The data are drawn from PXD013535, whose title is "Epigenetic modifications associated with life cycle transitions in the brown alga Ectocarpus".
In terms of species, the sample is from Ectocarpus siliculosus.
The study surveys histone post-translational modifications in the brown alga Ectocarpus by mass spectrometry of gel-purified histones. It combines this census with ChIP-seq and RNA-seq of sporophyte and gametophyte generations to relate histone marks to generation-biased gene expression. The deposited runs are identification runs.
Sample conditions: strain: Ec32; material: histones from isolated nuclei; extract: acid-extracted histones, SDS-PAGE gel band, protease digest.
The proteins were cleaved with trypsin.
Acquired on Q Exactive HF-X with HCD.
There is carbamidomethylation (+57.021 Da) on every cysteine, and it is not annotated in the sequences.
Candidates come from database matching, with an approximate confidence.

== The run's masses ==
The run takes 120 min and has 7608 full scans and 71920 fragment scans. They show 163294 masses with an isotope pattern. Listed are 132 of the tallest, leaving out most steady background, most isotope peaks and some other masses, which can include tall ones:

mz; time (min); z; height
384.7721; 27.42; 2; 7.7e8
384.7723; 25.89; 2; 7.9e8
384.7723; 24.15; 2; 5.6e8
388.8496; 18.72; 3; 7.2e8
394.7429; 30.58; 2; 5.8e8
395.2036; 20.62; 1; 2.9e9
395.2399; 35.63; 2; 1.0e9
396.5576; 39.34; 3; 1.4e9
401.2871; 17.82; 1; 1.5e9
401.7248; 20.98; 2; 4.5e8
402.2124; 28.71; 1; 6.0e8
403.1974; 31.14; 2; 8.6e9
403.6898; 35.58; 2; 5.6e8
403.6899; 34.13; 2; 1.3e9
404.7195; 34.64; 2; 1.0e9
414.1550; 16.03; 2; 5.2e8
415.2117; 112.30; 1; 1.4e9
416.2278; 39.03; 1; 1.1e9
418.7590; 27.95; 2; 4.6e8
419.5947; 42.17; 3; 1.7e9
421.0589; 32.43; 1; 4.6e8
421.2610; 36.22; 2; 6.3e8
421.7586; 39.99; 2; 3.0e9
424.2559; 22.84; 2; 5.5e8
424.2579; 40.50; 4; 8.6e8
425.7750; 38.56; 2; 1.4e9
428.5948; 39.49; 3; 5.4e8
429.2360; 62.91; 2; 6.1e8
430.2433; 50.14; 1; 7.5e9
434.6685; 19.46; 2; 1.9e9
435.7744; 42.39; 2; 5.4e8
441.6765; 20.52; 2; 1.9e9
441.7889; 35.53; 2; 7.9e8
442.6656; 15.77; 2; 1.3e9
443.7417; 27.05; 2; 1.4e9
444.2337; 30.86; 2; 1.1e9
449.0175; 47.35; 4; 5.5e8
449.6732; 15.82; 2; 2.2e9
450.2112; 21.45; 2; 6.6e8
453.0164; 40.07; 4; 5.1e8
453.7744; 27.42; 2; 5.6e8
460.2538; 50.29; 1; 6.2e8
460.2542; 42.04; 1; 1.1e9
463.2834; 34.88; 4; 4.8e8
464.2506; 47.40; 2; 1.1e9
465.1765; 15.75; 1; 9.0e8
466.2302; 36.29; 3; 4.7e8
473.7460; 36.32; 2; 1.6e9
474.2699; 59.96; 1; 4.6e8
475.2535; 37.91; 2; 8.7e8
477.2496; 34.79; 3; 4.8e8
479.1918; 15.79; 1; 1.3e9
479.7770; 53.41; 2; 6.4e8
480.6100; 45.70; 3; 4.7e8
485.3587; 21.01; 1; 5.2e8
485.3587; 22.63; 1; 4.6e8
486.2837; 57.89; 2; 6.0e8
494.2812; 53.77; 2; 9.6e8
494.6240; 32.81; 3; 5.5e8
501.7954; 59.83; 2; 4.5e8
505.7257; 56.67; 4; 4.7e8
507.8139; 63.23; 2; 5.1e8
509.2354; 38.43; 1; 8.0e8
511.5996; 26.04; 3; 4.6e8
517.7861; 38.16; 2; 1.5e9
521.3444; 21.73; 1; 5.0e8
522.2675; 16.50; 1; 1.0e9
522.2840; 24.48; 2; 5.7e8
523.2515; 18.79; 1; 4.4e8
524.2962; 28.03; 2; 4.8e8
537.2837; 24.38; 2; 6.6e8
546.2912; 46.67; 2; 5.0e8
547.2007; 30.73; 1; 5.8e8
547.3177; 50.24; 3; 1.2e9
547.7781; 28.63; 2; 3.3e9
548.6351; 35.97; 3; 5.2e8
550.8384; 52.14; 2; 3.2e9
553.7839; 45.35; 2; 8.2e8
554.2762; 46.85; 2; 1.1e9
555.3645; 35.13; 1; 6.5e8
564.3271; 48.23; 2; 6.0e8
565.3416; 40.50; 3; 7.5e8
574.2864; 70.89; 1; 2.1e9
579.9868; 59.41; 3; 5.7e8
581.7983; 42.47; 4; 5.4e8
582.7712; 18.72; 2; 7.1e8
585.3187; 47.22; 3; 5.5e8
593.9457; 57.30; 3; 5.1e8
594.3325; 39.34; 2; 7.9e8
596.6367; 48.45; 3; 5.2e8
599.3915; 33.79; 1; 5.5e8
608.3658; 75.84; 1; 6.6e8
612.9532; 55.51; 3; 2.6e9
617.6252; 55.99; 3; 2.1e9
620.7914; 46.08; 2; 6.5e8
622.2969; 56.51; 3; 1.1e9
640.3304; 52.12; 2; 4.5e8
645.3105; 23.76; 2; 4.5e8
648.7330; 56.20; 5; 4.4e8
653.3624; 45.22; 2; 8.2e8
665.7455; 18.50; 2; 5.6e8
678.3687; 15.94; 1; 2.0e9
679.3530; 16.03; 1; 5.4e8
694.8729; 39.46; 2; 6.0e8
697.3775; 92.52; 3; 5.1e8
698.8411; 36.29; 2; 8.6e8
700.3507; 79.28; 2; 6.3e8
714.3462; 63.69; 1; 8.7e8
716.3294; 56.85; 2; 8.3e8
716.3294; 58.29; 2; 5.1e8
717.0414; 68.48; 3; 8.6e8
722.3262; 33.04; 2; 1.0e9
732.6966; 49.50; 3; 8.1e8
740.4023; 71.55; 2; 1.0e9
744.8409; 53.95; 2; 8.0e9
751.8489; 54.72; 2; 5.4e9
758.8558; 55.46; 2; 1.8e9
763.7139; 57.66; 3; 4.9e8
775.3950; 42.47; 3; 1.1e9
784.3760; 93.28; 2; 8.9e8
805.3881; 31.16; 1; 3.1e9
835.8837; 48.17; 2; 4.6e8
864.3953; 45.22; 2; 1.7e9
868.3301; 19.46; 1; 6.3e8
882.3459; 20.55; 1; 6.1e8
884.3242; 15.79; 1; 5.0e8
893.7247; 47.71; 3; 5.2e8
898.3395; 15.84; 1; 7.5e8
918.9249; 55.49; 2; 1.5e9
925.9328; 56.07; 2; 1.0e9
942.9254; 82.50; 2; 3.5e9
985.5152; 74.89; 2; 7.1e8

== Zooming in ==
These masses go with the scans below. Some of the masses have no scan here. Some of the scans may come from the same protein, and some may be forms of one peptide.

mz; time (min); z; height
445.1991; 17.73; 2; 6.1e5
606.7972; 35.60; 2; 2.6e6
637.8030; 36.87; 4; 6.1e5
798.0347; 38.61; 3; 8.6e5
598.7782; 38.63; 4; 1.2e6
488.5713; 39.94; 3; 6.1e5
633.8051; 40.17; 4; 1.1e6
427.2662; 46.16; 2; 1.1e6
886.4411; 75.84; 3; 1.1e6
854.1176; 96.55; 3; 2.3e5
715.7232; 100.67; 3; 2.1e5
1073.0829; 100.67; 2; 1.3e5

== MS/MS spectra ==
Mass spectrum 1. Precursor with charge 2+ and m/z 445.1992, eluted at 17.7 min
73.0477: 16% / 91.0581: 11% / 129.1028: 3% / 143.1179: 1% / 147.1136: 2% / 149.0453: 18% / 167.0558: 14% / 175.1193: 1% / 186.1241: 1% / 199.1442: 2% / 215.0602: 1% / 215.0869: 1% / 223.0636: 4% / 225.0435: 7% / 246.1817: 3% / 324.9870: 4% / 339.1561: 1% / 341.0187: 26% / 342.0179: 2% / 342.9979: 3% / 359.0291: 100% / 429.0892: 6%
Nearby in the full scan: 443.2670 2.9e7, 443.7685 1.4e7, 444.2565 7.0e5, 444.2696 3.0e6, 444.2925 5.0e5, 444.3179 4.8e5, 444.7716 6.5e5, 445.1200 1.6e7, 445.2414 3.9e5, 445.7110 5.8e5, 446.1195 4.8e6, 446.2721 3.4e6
Best candidate: NHGSDFGR
Estimated probability: 0.35
Not ruled out: anything else - 0.65
Source protein: Threonine dehydratase (TAL2, D8LJY8), if the peptide is right
Annotated peaks:
m/z 175.1193: y1

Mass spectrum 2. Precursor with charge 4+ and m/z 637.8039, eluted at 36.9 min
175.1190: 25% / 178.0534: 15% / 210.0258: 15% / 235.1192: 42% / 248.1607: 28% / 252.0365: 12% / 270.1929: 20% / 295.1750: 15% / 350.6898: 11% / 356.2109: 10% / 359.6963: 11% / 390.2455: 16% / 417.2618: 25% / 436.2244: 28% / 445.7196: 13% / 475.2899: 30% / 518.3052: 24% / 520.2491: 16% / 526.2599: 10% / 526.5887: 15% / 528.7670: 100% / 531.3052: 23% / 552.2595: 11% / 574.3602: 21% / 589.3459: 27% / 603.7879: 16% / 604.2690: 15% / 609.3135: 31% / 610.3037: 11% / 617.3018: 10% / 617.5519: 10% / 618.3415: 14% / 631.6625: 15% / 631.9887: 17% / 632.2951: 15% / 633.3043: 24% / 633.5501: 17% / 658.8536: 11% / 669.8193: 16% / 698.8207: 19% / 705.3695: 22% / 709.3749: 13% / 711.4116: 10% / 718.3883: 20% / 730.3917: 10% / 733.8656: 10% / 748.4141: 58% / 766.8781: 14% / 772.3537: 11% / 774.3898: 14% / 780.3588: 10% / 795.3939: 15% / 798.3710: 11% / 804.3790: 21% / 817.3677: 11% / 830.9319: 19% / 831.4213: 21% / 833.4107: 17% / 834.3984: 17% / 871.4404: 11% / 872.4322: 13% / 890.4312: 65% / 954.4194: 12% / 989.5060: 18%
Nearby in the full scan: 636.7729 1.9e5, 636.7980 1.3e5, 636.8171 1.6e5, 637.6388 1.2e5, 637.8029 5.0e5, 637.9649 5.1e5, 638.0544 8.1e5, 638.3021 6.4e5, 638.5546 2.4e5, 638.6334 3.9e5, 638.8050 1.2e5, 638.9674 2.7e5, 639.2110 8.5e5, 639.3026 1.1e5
Best candidate: HPGIM[Oxidation]VGMDQKDAYVGDEAQSKR
Estimated probability: 0.95
Source protein: Actin (ACT1, D7FQK6)
Annotated peaks:
m/z 175.1190: y1
m/z 390.2455: y3
m/z 518.3052: y4
m/z 589.3459: y5
m/z 295.1750: y5²⁺
m/z 718.3883: y6
m/z 359.6963: y6²⁺
m/z 833.4107: y7
m/z 890.4312: y8
m/z 445.7196: y8²⁺
m/z 989.5060: y9
m/z 669.8193: y12²⁺
m/z 733.8656: y13²⁺
m/z 804.3790: y22³⁺
m/z 235.1192: b2
m/z 552.2595: b5
m/z 954.4194: b9
m/z 698.8207: b13²⁺
m/z 780.3588: b14²⁺
m/z 350.6898: y6-H2O²⁺
m/z 872.4322: y8-H2O
m/z 603.7879: y11-NH3²⁺
m/z 633.5501: prec-NH3⁴⁺

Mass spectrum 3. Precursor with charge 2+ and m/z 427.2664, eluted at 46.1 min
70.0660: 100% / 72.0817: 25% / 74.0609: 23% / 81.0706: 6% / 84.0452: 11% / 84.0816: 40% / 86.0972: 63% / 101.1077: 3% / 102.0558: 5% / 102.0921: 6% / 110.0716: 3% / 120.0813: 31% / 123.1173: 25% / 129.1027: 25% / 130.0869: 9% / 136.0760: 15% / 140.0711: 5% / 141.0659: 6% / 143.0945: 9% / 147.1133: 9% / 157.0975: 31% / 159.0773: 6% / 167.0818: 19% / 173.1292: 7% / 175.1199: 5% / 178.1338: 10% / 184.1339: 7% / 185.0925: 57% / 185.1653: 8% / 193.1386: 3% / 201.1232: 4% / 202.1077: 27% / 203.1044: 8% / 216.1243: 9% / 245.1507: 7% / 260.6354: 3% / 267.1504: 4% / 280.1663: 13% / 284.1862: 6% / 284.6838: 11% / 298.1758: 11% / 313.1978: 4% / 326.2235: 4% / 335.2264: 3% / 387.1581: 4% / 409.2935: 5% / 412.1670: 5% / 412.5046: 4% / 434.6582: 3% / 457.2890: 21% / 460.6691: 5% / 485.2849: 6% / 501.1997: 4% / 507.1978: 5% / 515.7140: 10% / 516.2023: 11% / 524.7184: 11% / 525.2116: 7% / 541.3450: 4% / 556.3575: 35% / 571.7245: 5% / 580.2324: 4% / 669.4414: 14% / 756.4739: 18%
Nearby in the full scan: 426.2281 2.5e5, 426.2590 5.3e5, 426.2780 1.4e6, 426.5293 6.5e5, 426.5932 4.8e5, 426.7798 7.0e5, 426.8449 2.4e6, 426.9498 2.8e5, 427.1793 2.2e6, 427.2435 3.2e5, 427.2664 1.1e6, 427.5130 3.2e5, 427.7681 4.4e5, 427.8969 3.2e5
Best candidate: PSIVGRPK
Estimated probability: 0.98
Source protein: Actin (ACT1, D7FQK6)
Annotated peaks:
m/z 147.1133: y1
m/z 457.2890: y4
m/z 556.3575: y5
m/z 669.4414: y6
m/z 335.2264: y6²⁺
m/z 756.4739: y7
m/z 185.0925: b2
m/z 298.1758: b3
m/z 129.1027: y1-H2O
m/z 130.0869: y1-NH3
m/z 167.0818: b2-H2O
m/z 280.1663: b3-H2O
m/z 157.0975: a2
m/z 173.1292: int(SI-CO)
m/z 201.1232: int(SI)
m/z 313.1978: int(VGR)
m/z 70.0660: Imm-P
m/z 72.0817: Imm-V
m/z 84.0816: Imm-K-NH3
m/z 86.0972: Imm-L/I
m/z 101.1077: Imm-K

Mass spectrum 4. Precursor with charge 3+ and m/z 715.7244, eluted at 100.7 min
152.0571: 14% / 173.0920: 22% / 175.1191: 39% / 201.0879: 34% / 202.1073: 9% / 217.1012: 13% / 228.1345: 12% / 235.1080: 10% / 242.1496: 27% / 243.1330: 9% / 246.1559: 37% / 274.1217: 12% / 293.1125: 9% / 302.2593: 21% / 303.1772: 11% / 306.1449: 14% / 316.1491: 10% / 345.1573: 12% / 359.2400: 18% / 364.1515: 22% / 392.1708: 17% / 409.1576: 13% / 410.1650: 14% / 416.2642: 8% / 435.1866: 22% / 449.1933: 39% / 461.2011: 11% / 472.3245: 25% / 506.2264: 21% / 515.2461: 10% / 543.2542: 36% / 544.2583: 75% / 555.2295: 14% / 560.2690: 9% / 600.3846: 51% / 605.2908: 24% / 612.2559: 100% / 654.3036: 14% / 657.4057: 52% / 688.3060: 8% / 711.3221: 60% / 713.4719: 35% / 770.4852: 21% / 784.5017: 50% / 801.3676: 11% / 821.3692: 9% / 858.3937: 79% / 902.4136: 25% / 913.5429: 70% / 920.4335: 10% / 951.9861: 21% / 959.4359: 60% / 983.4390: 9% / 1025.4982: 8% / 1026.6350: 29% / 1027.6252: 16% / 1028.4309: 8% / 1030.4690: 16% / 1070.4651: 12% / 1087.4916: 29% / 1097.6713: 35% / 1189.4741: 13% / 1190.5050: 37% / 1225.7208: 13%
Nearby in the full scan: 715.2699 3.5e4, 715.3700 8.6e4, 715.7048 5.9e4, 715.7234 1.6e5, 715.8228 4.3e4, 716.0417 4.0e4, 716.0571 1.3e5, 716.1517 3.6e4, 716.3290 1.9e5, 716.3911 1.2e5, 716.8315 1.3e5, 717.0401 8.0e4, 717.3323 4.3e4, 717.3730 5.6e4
Best candidate: AEYAAVTDVQALEALQLLAR
Estimated probability: 0.99
Source protein: Tryptophan synthase (Esi_0036_0051, D8LLB1)
Annotated peaks:
m/z 175.1191: y1
m/z 246.1559: y2
m/z 359.2400: y3
m/z 472.3245: y4
m/z 600.3846: y5
m/z 713.4719: y6
m/z 784.5017: y7
m/z 913.5429: y8
m/z 1026.6350: y9
m/z 1097.6713: y10
m/z 1225.7208: y11
m/z 201.0879: b2
m/z 364.1515: b3
m/z 435.1866: b4
m/z 506.2264: b5
m/z 605.2908: b6
m/z 821.3692: b8
m/z 920.4335: b9
m/z 902.4136: b9-H2O
m/z 1030.4690: b10-H2O
m/z 173.0920: a2
m/z 242.1496: int(AAV)
m/z 306.1449: int(YAA)
m/z 316.1491: int(VTD)

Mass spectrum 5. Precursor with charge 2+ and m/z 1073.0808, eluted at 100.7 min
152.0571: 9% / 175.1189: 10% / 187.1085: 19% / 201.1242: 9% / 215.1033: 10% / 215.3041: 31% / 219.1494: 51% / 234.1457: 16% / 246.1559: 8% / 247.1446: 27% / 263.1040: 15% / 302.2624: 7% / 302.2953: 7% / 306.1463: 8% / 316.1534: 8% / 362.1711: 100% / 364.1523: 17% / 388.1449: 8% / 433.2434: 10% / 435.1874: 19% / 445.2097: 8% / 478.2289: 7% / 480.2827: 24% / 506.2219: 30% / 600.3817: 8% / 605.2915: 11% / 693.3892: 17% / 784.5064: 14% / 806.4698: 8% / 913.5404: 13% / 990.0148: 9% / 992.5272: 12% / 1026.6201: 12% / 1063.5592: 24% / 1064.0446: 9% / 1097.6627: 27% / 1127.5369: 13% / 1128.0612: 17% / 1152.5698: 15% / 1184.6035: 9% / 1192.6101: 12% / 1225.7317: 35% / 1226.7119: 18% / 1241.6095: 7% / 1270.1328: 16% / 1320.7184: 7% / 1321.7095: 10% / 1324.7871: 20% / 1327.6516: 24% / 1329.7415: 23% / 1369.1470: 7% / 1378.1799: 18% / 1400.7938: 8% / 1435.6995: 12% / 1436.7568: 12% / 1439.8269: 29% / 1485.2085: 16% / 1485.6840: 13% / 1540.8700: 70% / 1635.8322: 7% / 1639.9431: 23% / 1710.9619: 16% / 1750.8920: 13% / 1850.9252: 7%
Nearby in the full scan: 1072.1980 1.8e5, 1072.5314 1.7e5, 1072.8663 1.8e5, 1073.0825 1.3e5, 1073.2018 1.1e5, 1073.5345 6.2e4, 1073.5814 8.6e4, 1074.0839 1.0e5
Same neutral mass as scan 4, in a different charge state and at about the same time. The peaks in common include scan 4's y1, y2, y5, y7, y8, y9, y10 and y11.
Best candidate: AEYAAVTDVQALEALQLLAR
Estimated probability: 0.99
Source protein: Tryptophan synthase (Esi_0036_0051, D8LLB1)
Annotated peaks:
m/z 175.1189: y1
m/z 246.1559: y2
m/z 600.3817: y5
m/z 784.5064: y7
m/z 913.5404: y8
m/z 1026.6201: y9
m/z 1097.6627: y10
m/z 1225.7317: y11
m/z 1324.7871: y12
m/z 1439.8269: y13
m/z 1540.8700: y14
m/z 1639.9431: y15
m/z 1710.9619: y16
m/z 364.1523: b3
m/z 435.1874: b4
m/z 506.2219: b5
m/z 605.2915: b6
m/z 478.2289: a5
m/z 306.1463: int(YAA)
Probably mixed in: VFDVTDGNIEFEVNTVDKEAGEIGGVFVSK [z=3] - y2 234.1457, b2 247.1446, b3 362.1711, y4 480.2827, y7 693.3892, y13 1320.7184

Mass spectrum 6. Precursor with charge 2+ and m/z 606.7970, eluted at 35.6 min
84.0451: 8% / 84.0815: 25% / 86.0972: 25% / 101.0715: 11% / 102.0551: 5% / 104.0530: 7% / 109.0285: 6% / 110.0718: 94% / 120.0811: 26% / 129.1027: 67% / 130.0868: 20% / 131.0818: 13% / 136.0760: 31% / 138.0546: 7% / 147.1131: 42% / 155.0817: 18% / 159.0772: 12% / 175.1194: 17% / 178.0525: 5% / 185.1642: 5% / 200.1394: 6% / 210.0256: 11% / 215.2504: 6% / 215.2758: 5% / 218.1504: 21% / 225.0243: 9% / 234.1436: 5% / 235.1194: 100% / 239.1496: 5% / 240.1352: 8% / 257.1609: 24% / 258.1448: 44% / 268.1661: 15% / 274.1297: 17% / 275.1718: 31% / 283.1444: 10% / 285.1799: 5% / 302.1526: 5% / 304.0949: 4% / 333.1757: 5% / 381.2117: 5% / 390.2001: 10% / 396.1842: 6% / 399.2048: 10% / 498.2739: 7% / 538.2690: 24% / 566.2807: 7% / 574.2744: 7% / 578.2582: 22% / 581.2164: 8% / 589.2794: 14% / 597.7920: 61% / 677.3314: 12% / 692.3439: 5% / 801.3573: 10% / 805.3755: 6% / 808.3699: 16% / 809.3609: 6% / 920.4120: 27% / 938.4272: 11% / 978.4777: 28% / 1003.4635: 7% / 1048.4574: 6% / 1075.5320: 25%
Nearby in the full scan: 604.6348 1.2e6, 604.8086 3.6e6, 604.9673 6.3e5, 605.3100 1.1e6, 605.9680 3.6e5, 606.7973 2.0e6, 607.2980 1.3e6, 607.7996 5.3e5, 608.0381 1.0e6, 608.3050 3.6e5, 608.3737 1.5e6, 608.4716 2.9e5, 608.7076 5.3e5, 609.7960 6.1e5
Best candidate: HPGIMVGMDQK
Estimated probability: 0.99
Source protein: Actin (ACT1, D7FQK6)
Annotated peaks:
m/z 147.1131: y1
m/z 275.1718: y2
m/z 390.2001: y3
m/z 578.2582: y5
m/z 677.3314: y6
m/z 808.3699: y7
m/z 978.4777: y9
m/z 1075.5320: y10
m/z 538.2690: y10²⁺
m/z 235.1194: b2
m/z 938.4272: b9
m/z 129.1027: y1-H2O
m/z 130.0868: y1-NH3
m/z 257.1609: y2-H2O
m/z 258.1448: y2-NH3
m/z 274.1297: b3-H2O
m/z 920.4120: b9-H2O
m/z 597.7920: prec-H2O²⁺
m/z 155.0817: int(PG)
m/z 268.1661: int(PGI)
m/z 302.1526: int(GIM)
m/z 304.0949: int(GMD)
m/z 399.2048: int(PGIM)
m/z 498.2739: int(PGIMV)
m/z 84.0451: Imm-Q-NH3
m/z 84.0815: Imm-K-NH3
m/z 86.0972: Imm-L/I
m/z 101.0715: Imm-Q
m/z 104.0530: Imm-M
m/z 110.0718: Imm-H

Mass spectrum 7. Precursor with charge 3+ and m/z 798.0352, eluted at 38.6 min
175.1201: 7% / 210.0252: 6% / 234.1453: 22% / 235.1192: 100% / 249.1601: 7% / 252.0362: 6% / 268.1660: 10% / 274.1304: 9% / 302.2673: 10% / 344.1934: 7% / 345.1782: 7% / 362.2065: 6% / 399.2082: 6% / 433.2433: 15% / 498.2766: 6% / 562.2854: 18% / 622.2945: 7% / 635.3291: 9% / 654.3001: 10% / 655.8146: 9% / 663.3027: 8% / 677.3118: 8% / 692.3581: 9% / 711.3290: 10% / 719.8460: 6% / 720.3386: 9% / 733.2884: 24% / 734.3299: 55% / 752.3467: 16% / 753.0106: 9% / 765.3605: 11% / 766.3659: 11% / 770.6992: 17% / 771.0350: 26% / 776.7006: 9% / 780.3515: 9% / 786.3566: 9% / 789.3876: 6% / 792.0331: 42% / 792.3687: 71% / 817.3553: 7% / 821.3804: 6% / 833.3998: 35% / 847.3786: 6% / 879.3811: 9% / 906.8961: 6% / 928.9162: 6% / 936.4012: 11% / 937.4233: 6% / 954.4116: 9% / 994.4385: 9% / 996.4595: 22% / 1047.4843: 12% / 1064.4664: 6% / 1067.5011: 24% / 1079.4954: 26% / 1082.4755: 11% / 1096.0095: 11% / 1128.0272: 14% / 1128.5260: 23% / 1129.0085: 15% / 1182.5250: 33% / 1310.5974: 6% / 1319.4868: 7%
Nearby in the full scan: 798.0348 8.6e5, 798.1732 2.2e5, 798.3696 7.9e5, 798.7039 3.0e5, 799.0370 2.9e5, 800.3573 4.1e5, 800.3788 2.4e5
Against scan 2, this peptide measures about 156.10 Da lighter. The peaks in common include that scan's b2, b9 and b14²⁺. Moved by the same mass: scan 2's y3 to 234.1453 (y2 here), y4 to 362.2065 (y3 here), y5 to 433.2433 (y4 here), y6 to 562.2854 (y5 here), y7 to 677.3118 (y6 here).
Best candidate: HPGIMVGM[Oxidation]DQKDAYVGDEAQSK
Estimated probability: 0.99
Source protein: Actin (ACT1, D7FQK6)
Annotated peaks:
m/z 234.1453: y2
m/z 362.2065: y3
m/z 433.2433: y4
m/z 562.2854: y5
m/z 677.3118: y6
m/z 734.3299: y7
m/z 833.3998: y8
m/z 996.4595: y9
m/z 1067.5011: y10
m/z 1182.5250: y11
m/z 655.8146: y12²⁺
m/z 719.8460: y13²⁺
m/z 879.3811: y16²⁺
m/z 928.9162: y17²⁺
m/z 994.4385: y18²⁺
m/z 1079.4954: y20²⁺
m/z 1128.0272: y21²⁺
m/z 752.3467: y21³⁺
m/z 235.1192: b2
m/z 635.3291: b6
m/z 692.3581: b7
m/z 954.4116: b9
m/z 1082.4755: b10
m/z 663.3027: b12²⁺
m/z 780.3515: b14²⁺
m/z 344.1934: y3-H2O
m/z 345.1782: y3-NH3
m/z 711.3290: y13-NH3²⁺
m/z 274.1304: b3-H2O
m/z 821.3804: b8-H2O
m/z 936.4012: b9-H2O
m/z 1064.4664: b10-H2O
m/z 654.3001: b12-H2O²⁺
m/z 906.8961: b17-H2O²⁺
m/z 776.7006: prec-CH4SO³⁺
m/z 792.0331: prec-H2O³⁺
m/z 792.3687: prec-NH3³⁺
m/z 268.1660: int(PGI)
m/z 399.2082: int(PGIM)
m/z 498.2766: int(PGIMV)
m/z 1128.5260: y21²⁺ 13C

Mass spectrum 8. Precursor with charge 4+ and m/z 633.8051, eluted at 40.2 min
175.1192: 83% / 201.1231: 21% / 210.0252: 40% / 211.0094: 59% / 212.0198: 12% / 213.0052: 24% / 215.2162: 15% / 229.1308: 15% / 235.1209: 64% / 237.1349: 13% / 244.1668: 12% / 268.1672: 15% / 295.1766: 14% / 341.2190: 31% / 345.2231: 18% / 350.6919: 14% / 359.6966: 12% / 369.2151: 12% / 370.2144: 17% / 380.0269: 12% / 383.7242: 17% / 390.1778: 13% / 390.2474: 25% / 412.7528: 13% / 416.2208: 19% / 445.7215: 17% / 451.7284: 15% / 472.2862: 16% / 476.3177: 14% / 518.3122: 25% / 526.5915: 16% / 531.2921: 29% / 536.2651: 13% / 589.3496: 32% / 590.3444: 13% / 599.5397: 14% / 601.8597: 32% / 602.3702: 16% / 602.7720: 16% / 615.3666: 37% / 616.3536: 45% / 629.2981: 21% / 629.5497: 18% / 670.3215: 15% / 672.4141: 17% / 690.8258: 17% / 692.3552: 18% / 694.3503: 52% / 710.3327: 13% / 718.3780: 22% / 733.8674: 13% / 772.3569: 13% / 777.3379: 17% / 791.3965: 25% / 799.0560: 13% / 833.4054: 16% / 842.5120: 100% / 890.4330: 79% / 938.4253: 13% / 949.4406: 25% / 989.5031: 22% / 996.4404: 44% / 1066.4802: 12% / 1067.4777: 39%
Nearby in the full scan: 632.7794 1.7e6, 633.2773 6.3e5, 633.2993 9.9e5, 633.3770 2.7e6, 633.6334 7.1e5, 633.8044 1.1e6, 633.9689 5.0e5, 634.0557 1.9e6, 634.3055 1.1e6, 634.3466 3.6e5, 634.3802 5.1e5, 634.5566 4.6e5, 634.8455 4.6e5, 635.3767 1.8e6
Compared with scan 2, the neutral mass is about 16.00 Da lighter. The peaks in common include scan 2's y5²⁺, y6, y6²⁺, y7, y8, y8²⁺, y9 and y13²⁺. Moved by the same mass, divided by the ion's charge: that scan's b5 to 536.2651, b9 to 938.4253, b13²⁺ to 690.8258, b14²⁺ to 772.3569, y22³⁺ to 799.0560.
Best candidate: HPGIMVGMDQKDAYVGDEAQSKR
Estimated probability: 0.99
Source protein: Actin (ACT1, D7FQK6)
Annotated peaks:
m/z 175.1192: y1
m/z 390.2474: y3
m/z 518.3122: y4
m/z 589.3496: y5
m/z 295.1766: y5²⁺
m/z 718.3780: y6
m/z 359.6966: y6²⁺
m/z 833.4054: y7
m/z 890.4330: y8
m/z 445.7215: y8²⁺
m/z 989.5031: y9
m/z 733.8674: y13²⁺
m/z 949.4406: y17²⁺
m/z 799.0560: y22³⁺
m/z 599.5397: y22⁴⁺
m/z 235.1209: b2
m/z 536.2651: b5
m/z 692.3552: b7
m/z 938.4253: b9
m/z 1066.4802: b10
m/z 690.8258: b13²⁺
m/z 772.3569: b14²⁺
m/z 350.6919: y6-H2O²⁺
m/z 629.2981: prec-H2O⁴⁺
m/z 629.5497: prec-NH3⁴⁺
m/z 268.1672: int(PGI)

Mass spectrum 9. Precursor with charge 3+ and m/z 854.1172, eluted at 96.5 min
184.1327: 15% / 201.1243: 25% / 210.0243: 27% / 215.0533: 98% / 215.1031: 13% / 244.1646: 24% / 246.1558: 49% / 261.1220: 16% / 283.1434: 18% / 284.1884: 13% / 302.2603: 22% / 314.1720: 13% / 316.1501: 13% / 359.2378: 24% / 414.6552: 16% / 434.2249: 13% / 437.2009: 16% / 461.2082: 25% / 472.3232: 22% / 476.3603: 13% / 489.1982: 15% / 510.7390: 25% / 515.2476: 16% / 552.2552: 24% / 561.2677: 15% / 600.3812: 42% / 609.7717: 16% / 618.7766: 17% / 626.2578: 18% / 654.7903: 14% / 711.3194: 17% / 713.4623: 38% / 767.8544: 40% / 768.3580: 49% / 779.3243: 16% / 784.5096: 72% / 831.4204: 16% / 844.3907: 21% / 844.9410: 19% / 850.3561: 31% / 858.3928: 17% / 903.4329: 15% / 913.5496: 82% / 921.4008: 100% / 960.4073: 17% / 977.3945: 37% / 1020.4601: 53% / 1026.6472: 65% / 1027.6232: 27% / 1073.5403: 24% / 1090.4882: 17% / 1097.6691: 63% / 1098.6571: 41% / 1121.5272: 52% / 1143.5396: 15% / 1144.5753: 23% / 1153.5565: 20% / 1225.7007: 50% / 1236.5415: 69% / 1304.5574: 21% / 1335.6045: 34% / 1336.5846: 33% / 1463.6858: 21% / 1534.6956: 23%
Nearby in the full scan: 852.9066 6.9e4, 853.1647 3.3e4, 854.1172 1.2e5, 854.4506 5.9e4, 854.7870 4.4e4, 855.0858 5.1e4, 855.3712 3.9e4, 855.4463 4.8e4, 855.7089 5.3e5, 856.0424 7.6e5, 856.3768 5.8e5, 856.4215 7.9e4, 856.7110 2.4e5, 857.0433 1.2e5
Compared with scan 4, this peptide measures about 415.18 Da heavier. The peaks in common include scan 4's y3, y4, y5, y6, y7, y8, y9 and y10. Shifted by that mass: scan 4's b3 to 779.3243 (b7 here), b4 to 850.3561 (b8 here), b5 to 921.4008 (b9 here), b6 to 1020.4601 (b10 here), b8 to 1236.5415 (b12 here).
Best candidate: DSGRAEYAAVTDVQALEALQLLAR
Estimated probability: 0.99
Source protein: Tryptophan synthase (Esi_0036_0051, D8LLB1)
Annotated peaks:
m/z 246.1558: y2
m/z 359.2378: y3
m/z 472.3232: y4
m/z 600.3812: y5
m/z 713.4623: y6
m/z 784.5096: y7
m/z 913.5496: y8
m/z 1026.6472: y9
m/z 1097.6691: y10
m/z 779.3243: b7
m/z 850.3561: b8
m/z 921.4008: b9
m/z 461.2082: b9²⁺
m/z 1020.4601: b10
m/z 510.7390: b10²⁺
m/z 1121.5272: b11
m/z 561.2677: b11²⁺
m/z 1236.5415: b12
m/z 618.7766: b12²⁺
m/z 1335.6045: b13
m/z 1463.6858: b14
m/z 1534.6956: b15
m/z 767.8544: b15²⁺
m/z 552.2552: b11-H2O²⁺
m/z 609.7717: b12-H2O²⁺
m/z 201.1243: int(VT)
m/z 215.1031: int(DV)
m/z 314.1720: int(ALE)
m/z 316.1501: int(VTD)
m/z 768.3580: b15²⁺ 13C

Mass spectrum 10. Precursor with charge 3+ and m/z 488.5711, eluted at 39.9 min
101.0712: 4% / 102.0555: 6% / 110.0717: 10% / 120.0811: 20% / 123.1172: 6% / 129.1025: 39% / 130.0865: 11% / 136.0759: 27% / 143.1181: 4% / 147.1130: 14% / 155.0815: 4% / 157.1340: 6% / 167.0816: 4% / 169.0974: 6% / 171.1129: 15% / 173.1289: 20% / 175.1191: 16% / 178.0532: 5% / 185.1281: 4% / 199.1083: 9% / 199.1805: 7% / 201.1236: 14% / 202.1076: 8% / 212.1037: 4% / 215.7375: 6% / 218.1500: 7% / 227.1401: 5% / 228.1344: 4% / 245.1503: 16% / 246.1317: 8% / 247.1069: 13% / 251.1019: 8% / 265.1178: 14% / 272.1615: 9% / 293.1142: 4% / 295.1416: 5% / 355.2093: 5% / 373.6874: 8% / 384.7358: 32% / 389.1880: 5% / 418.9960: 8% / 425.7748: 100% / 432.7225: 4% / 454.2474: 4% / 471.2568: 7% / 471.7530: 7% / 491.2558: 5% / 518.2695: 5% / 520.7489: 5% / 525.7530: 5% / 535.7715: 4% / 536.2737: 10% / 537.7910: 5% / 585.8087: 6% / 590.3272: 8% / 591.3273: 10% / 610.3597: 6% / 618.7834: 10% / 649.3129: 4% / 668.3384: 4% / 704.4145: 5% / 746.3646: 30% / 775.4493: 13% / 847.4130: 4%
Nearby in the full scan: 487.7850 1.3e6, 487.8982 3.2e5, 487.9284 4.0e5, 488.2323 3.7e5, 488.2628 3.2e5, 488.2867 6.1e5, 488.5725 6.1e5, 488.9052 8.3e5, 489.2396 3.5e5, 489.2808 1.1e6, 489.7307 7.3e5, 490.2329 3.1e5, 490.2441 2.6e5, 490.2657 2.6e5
Best candidate: EYIGGPTPMYHAK
Estimated probability: 0.99
Source protein: Tryptophan synthase (Esi_0036_0051, D8LLB1)
Annotated peaks:
m/z 147.1130: y1
m/z 218.1500: y2
m/z 355.2093: y3
m/z 518.2695: y4
m/z 649.3129: y5
m/z 746.3646: y6
m/z 373.6874: y6²⁺
m/z 847.4130: y7
m/z 293.1142: b2
m/z 129.1025: y1-H2O
m/z 130.0865: y1-NH3
m/z 201.1236: y2-NH3
m/z 520.7489: y10-H2O²⁺
m/z 102.0555: a1
m/z 265.1178: a2
m/z 212.1037: int(GGP)
m/z 228.1344: int(IGG)
m/z 110.0717: Imm-H
m/z 136.0759: Imm-Y

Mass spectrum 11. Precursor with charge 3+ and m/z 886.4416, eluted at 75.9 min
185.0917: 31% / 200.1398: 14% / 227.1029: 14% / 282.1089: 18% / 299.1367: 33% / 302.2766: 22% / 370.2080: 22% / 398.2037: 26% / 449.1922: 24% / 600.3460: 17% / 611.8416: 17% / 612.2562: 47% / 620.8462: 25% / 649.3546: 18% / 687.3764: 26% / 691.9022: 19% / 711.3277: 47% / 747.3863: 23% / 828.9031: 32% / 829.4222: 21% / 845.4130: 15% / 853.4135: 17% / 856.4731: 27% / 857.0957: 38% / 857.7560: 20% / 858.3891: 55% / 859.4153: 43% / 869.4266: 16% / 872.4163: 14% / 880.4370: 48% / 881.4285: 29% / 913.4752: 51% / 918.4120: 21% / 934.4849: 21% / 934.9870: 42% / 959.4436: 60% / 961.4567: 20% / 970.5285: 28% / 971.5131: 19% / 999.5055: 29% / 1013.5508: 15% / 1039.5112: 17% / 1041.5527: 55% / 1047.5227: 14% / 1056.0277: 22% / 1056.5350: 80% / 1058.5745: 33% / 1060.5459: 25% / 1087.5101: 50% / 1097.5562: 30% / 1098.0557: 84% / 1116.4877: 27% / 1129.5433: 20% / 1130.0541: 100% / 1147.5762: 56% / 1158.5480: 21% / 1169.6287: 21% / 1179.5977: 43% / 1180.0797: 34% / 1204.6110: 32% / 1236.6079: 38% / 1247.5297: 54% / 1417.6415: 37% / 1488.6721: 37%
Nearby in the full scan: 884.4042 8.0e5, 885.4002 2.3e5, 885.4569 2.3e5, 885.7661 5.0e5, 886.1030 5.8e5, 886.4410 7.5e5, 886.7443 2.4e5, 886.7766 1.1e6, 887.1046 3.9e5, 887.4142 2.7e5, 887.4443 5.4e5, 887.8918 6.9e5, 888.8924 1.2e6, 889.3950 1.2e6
Best candidate: SPNVM[Oxidation]NEVLYRFEFPESPGALSR selected as M+2
Estimated probability: 0.80
Not ruled out: SPNVM[Oxidation]N[Deamidated]EVLYRFEFPESPGALSR selected as M+1 - 0.10
Either deamidation, or the instrument picked a heavier isotope.
Source protein: Threonine dehydratase (TAL2, D8LJY8)
Annotated peaks (best match):
m/z 600.3460: y6
m/z 687.3764: y7
m/z 913.4752: y9
m/z 1060.5459: y10
m/z 934.4849: y16²⁺
m/z 1056.0277: y18²⁺
m/z 1129.5433: y19²⁺
m/z 185.0917: b2
m/z 299.1367: b3
m/z 398.2037: b4
m/z 1047.5227: y18-NH3²⁺
m/z 282.1089: b3-NH3
m/z 370.2080: a4
m/z 934.9870: y16²⁺ 13C
m/z 1056.5350: y18²⁺ 13C
m/z 1130.0541: y19²⁺ 13C

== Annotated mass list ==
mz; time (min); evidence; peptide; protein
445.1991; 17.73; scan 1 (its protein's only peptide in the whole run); NHGSDFGR (only a guess); TAL2, if the peptide is right (rests on one peptide)
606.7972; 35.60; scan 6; HPGIMVGMDQK; ACT1
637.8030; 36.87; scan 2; HPGIM[Oxidation]VGMDQKDAYVGDEAQSKR; ACT1
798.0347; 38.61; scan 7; HPGIMVGM[Oxidation]DQKDAYVGDEAQSK; ACT1
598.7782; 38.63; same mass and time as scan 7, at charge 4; HPGIMVGM[Oxidation]DQKDAYVGDEAQSK; ACT1
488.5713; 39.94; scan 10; EYIGGPTPMYHAK; Tryptophan synthase (D8LLB1)
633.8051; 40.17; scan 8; HPGIMVGMDQKDAYVGDEAQSKR; ACT1
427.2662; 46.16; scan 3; PSIVGRPK; ACT1
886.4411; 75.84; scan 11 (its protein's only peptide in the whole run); SPNVM[Oxidation]NEVLYRFEFPESPGALSR selected as M+2 (uncertain); TAL2 (rests on one peptide)
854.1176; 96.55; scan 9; DSGRAEYAAVTDVQALEALQLLAR; Tryptophan synthase (D8LLB1)
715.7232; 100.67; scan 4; AEYAAVTDVQALEALQLLAR; Tryptophan synthase (D8LLB1)
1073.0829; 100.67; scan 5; AEYAAVTDVQALEALQLLAR; Tryptophan synthase (D8LLB1)

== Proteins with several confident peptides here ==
- Scans 2, 3, 6, 7 and 8: 4 peptides of Actin (ACT1, D7FQK6). These scans cover residues 33-63 of its 376 residues.
- Scans 4, 5, 9 and 10: 3 peptides of Tryptophan synthase (Esi_0036_0051, D8LLB1). These scans cover residues 395-407 and 665-688 of its 741 residues.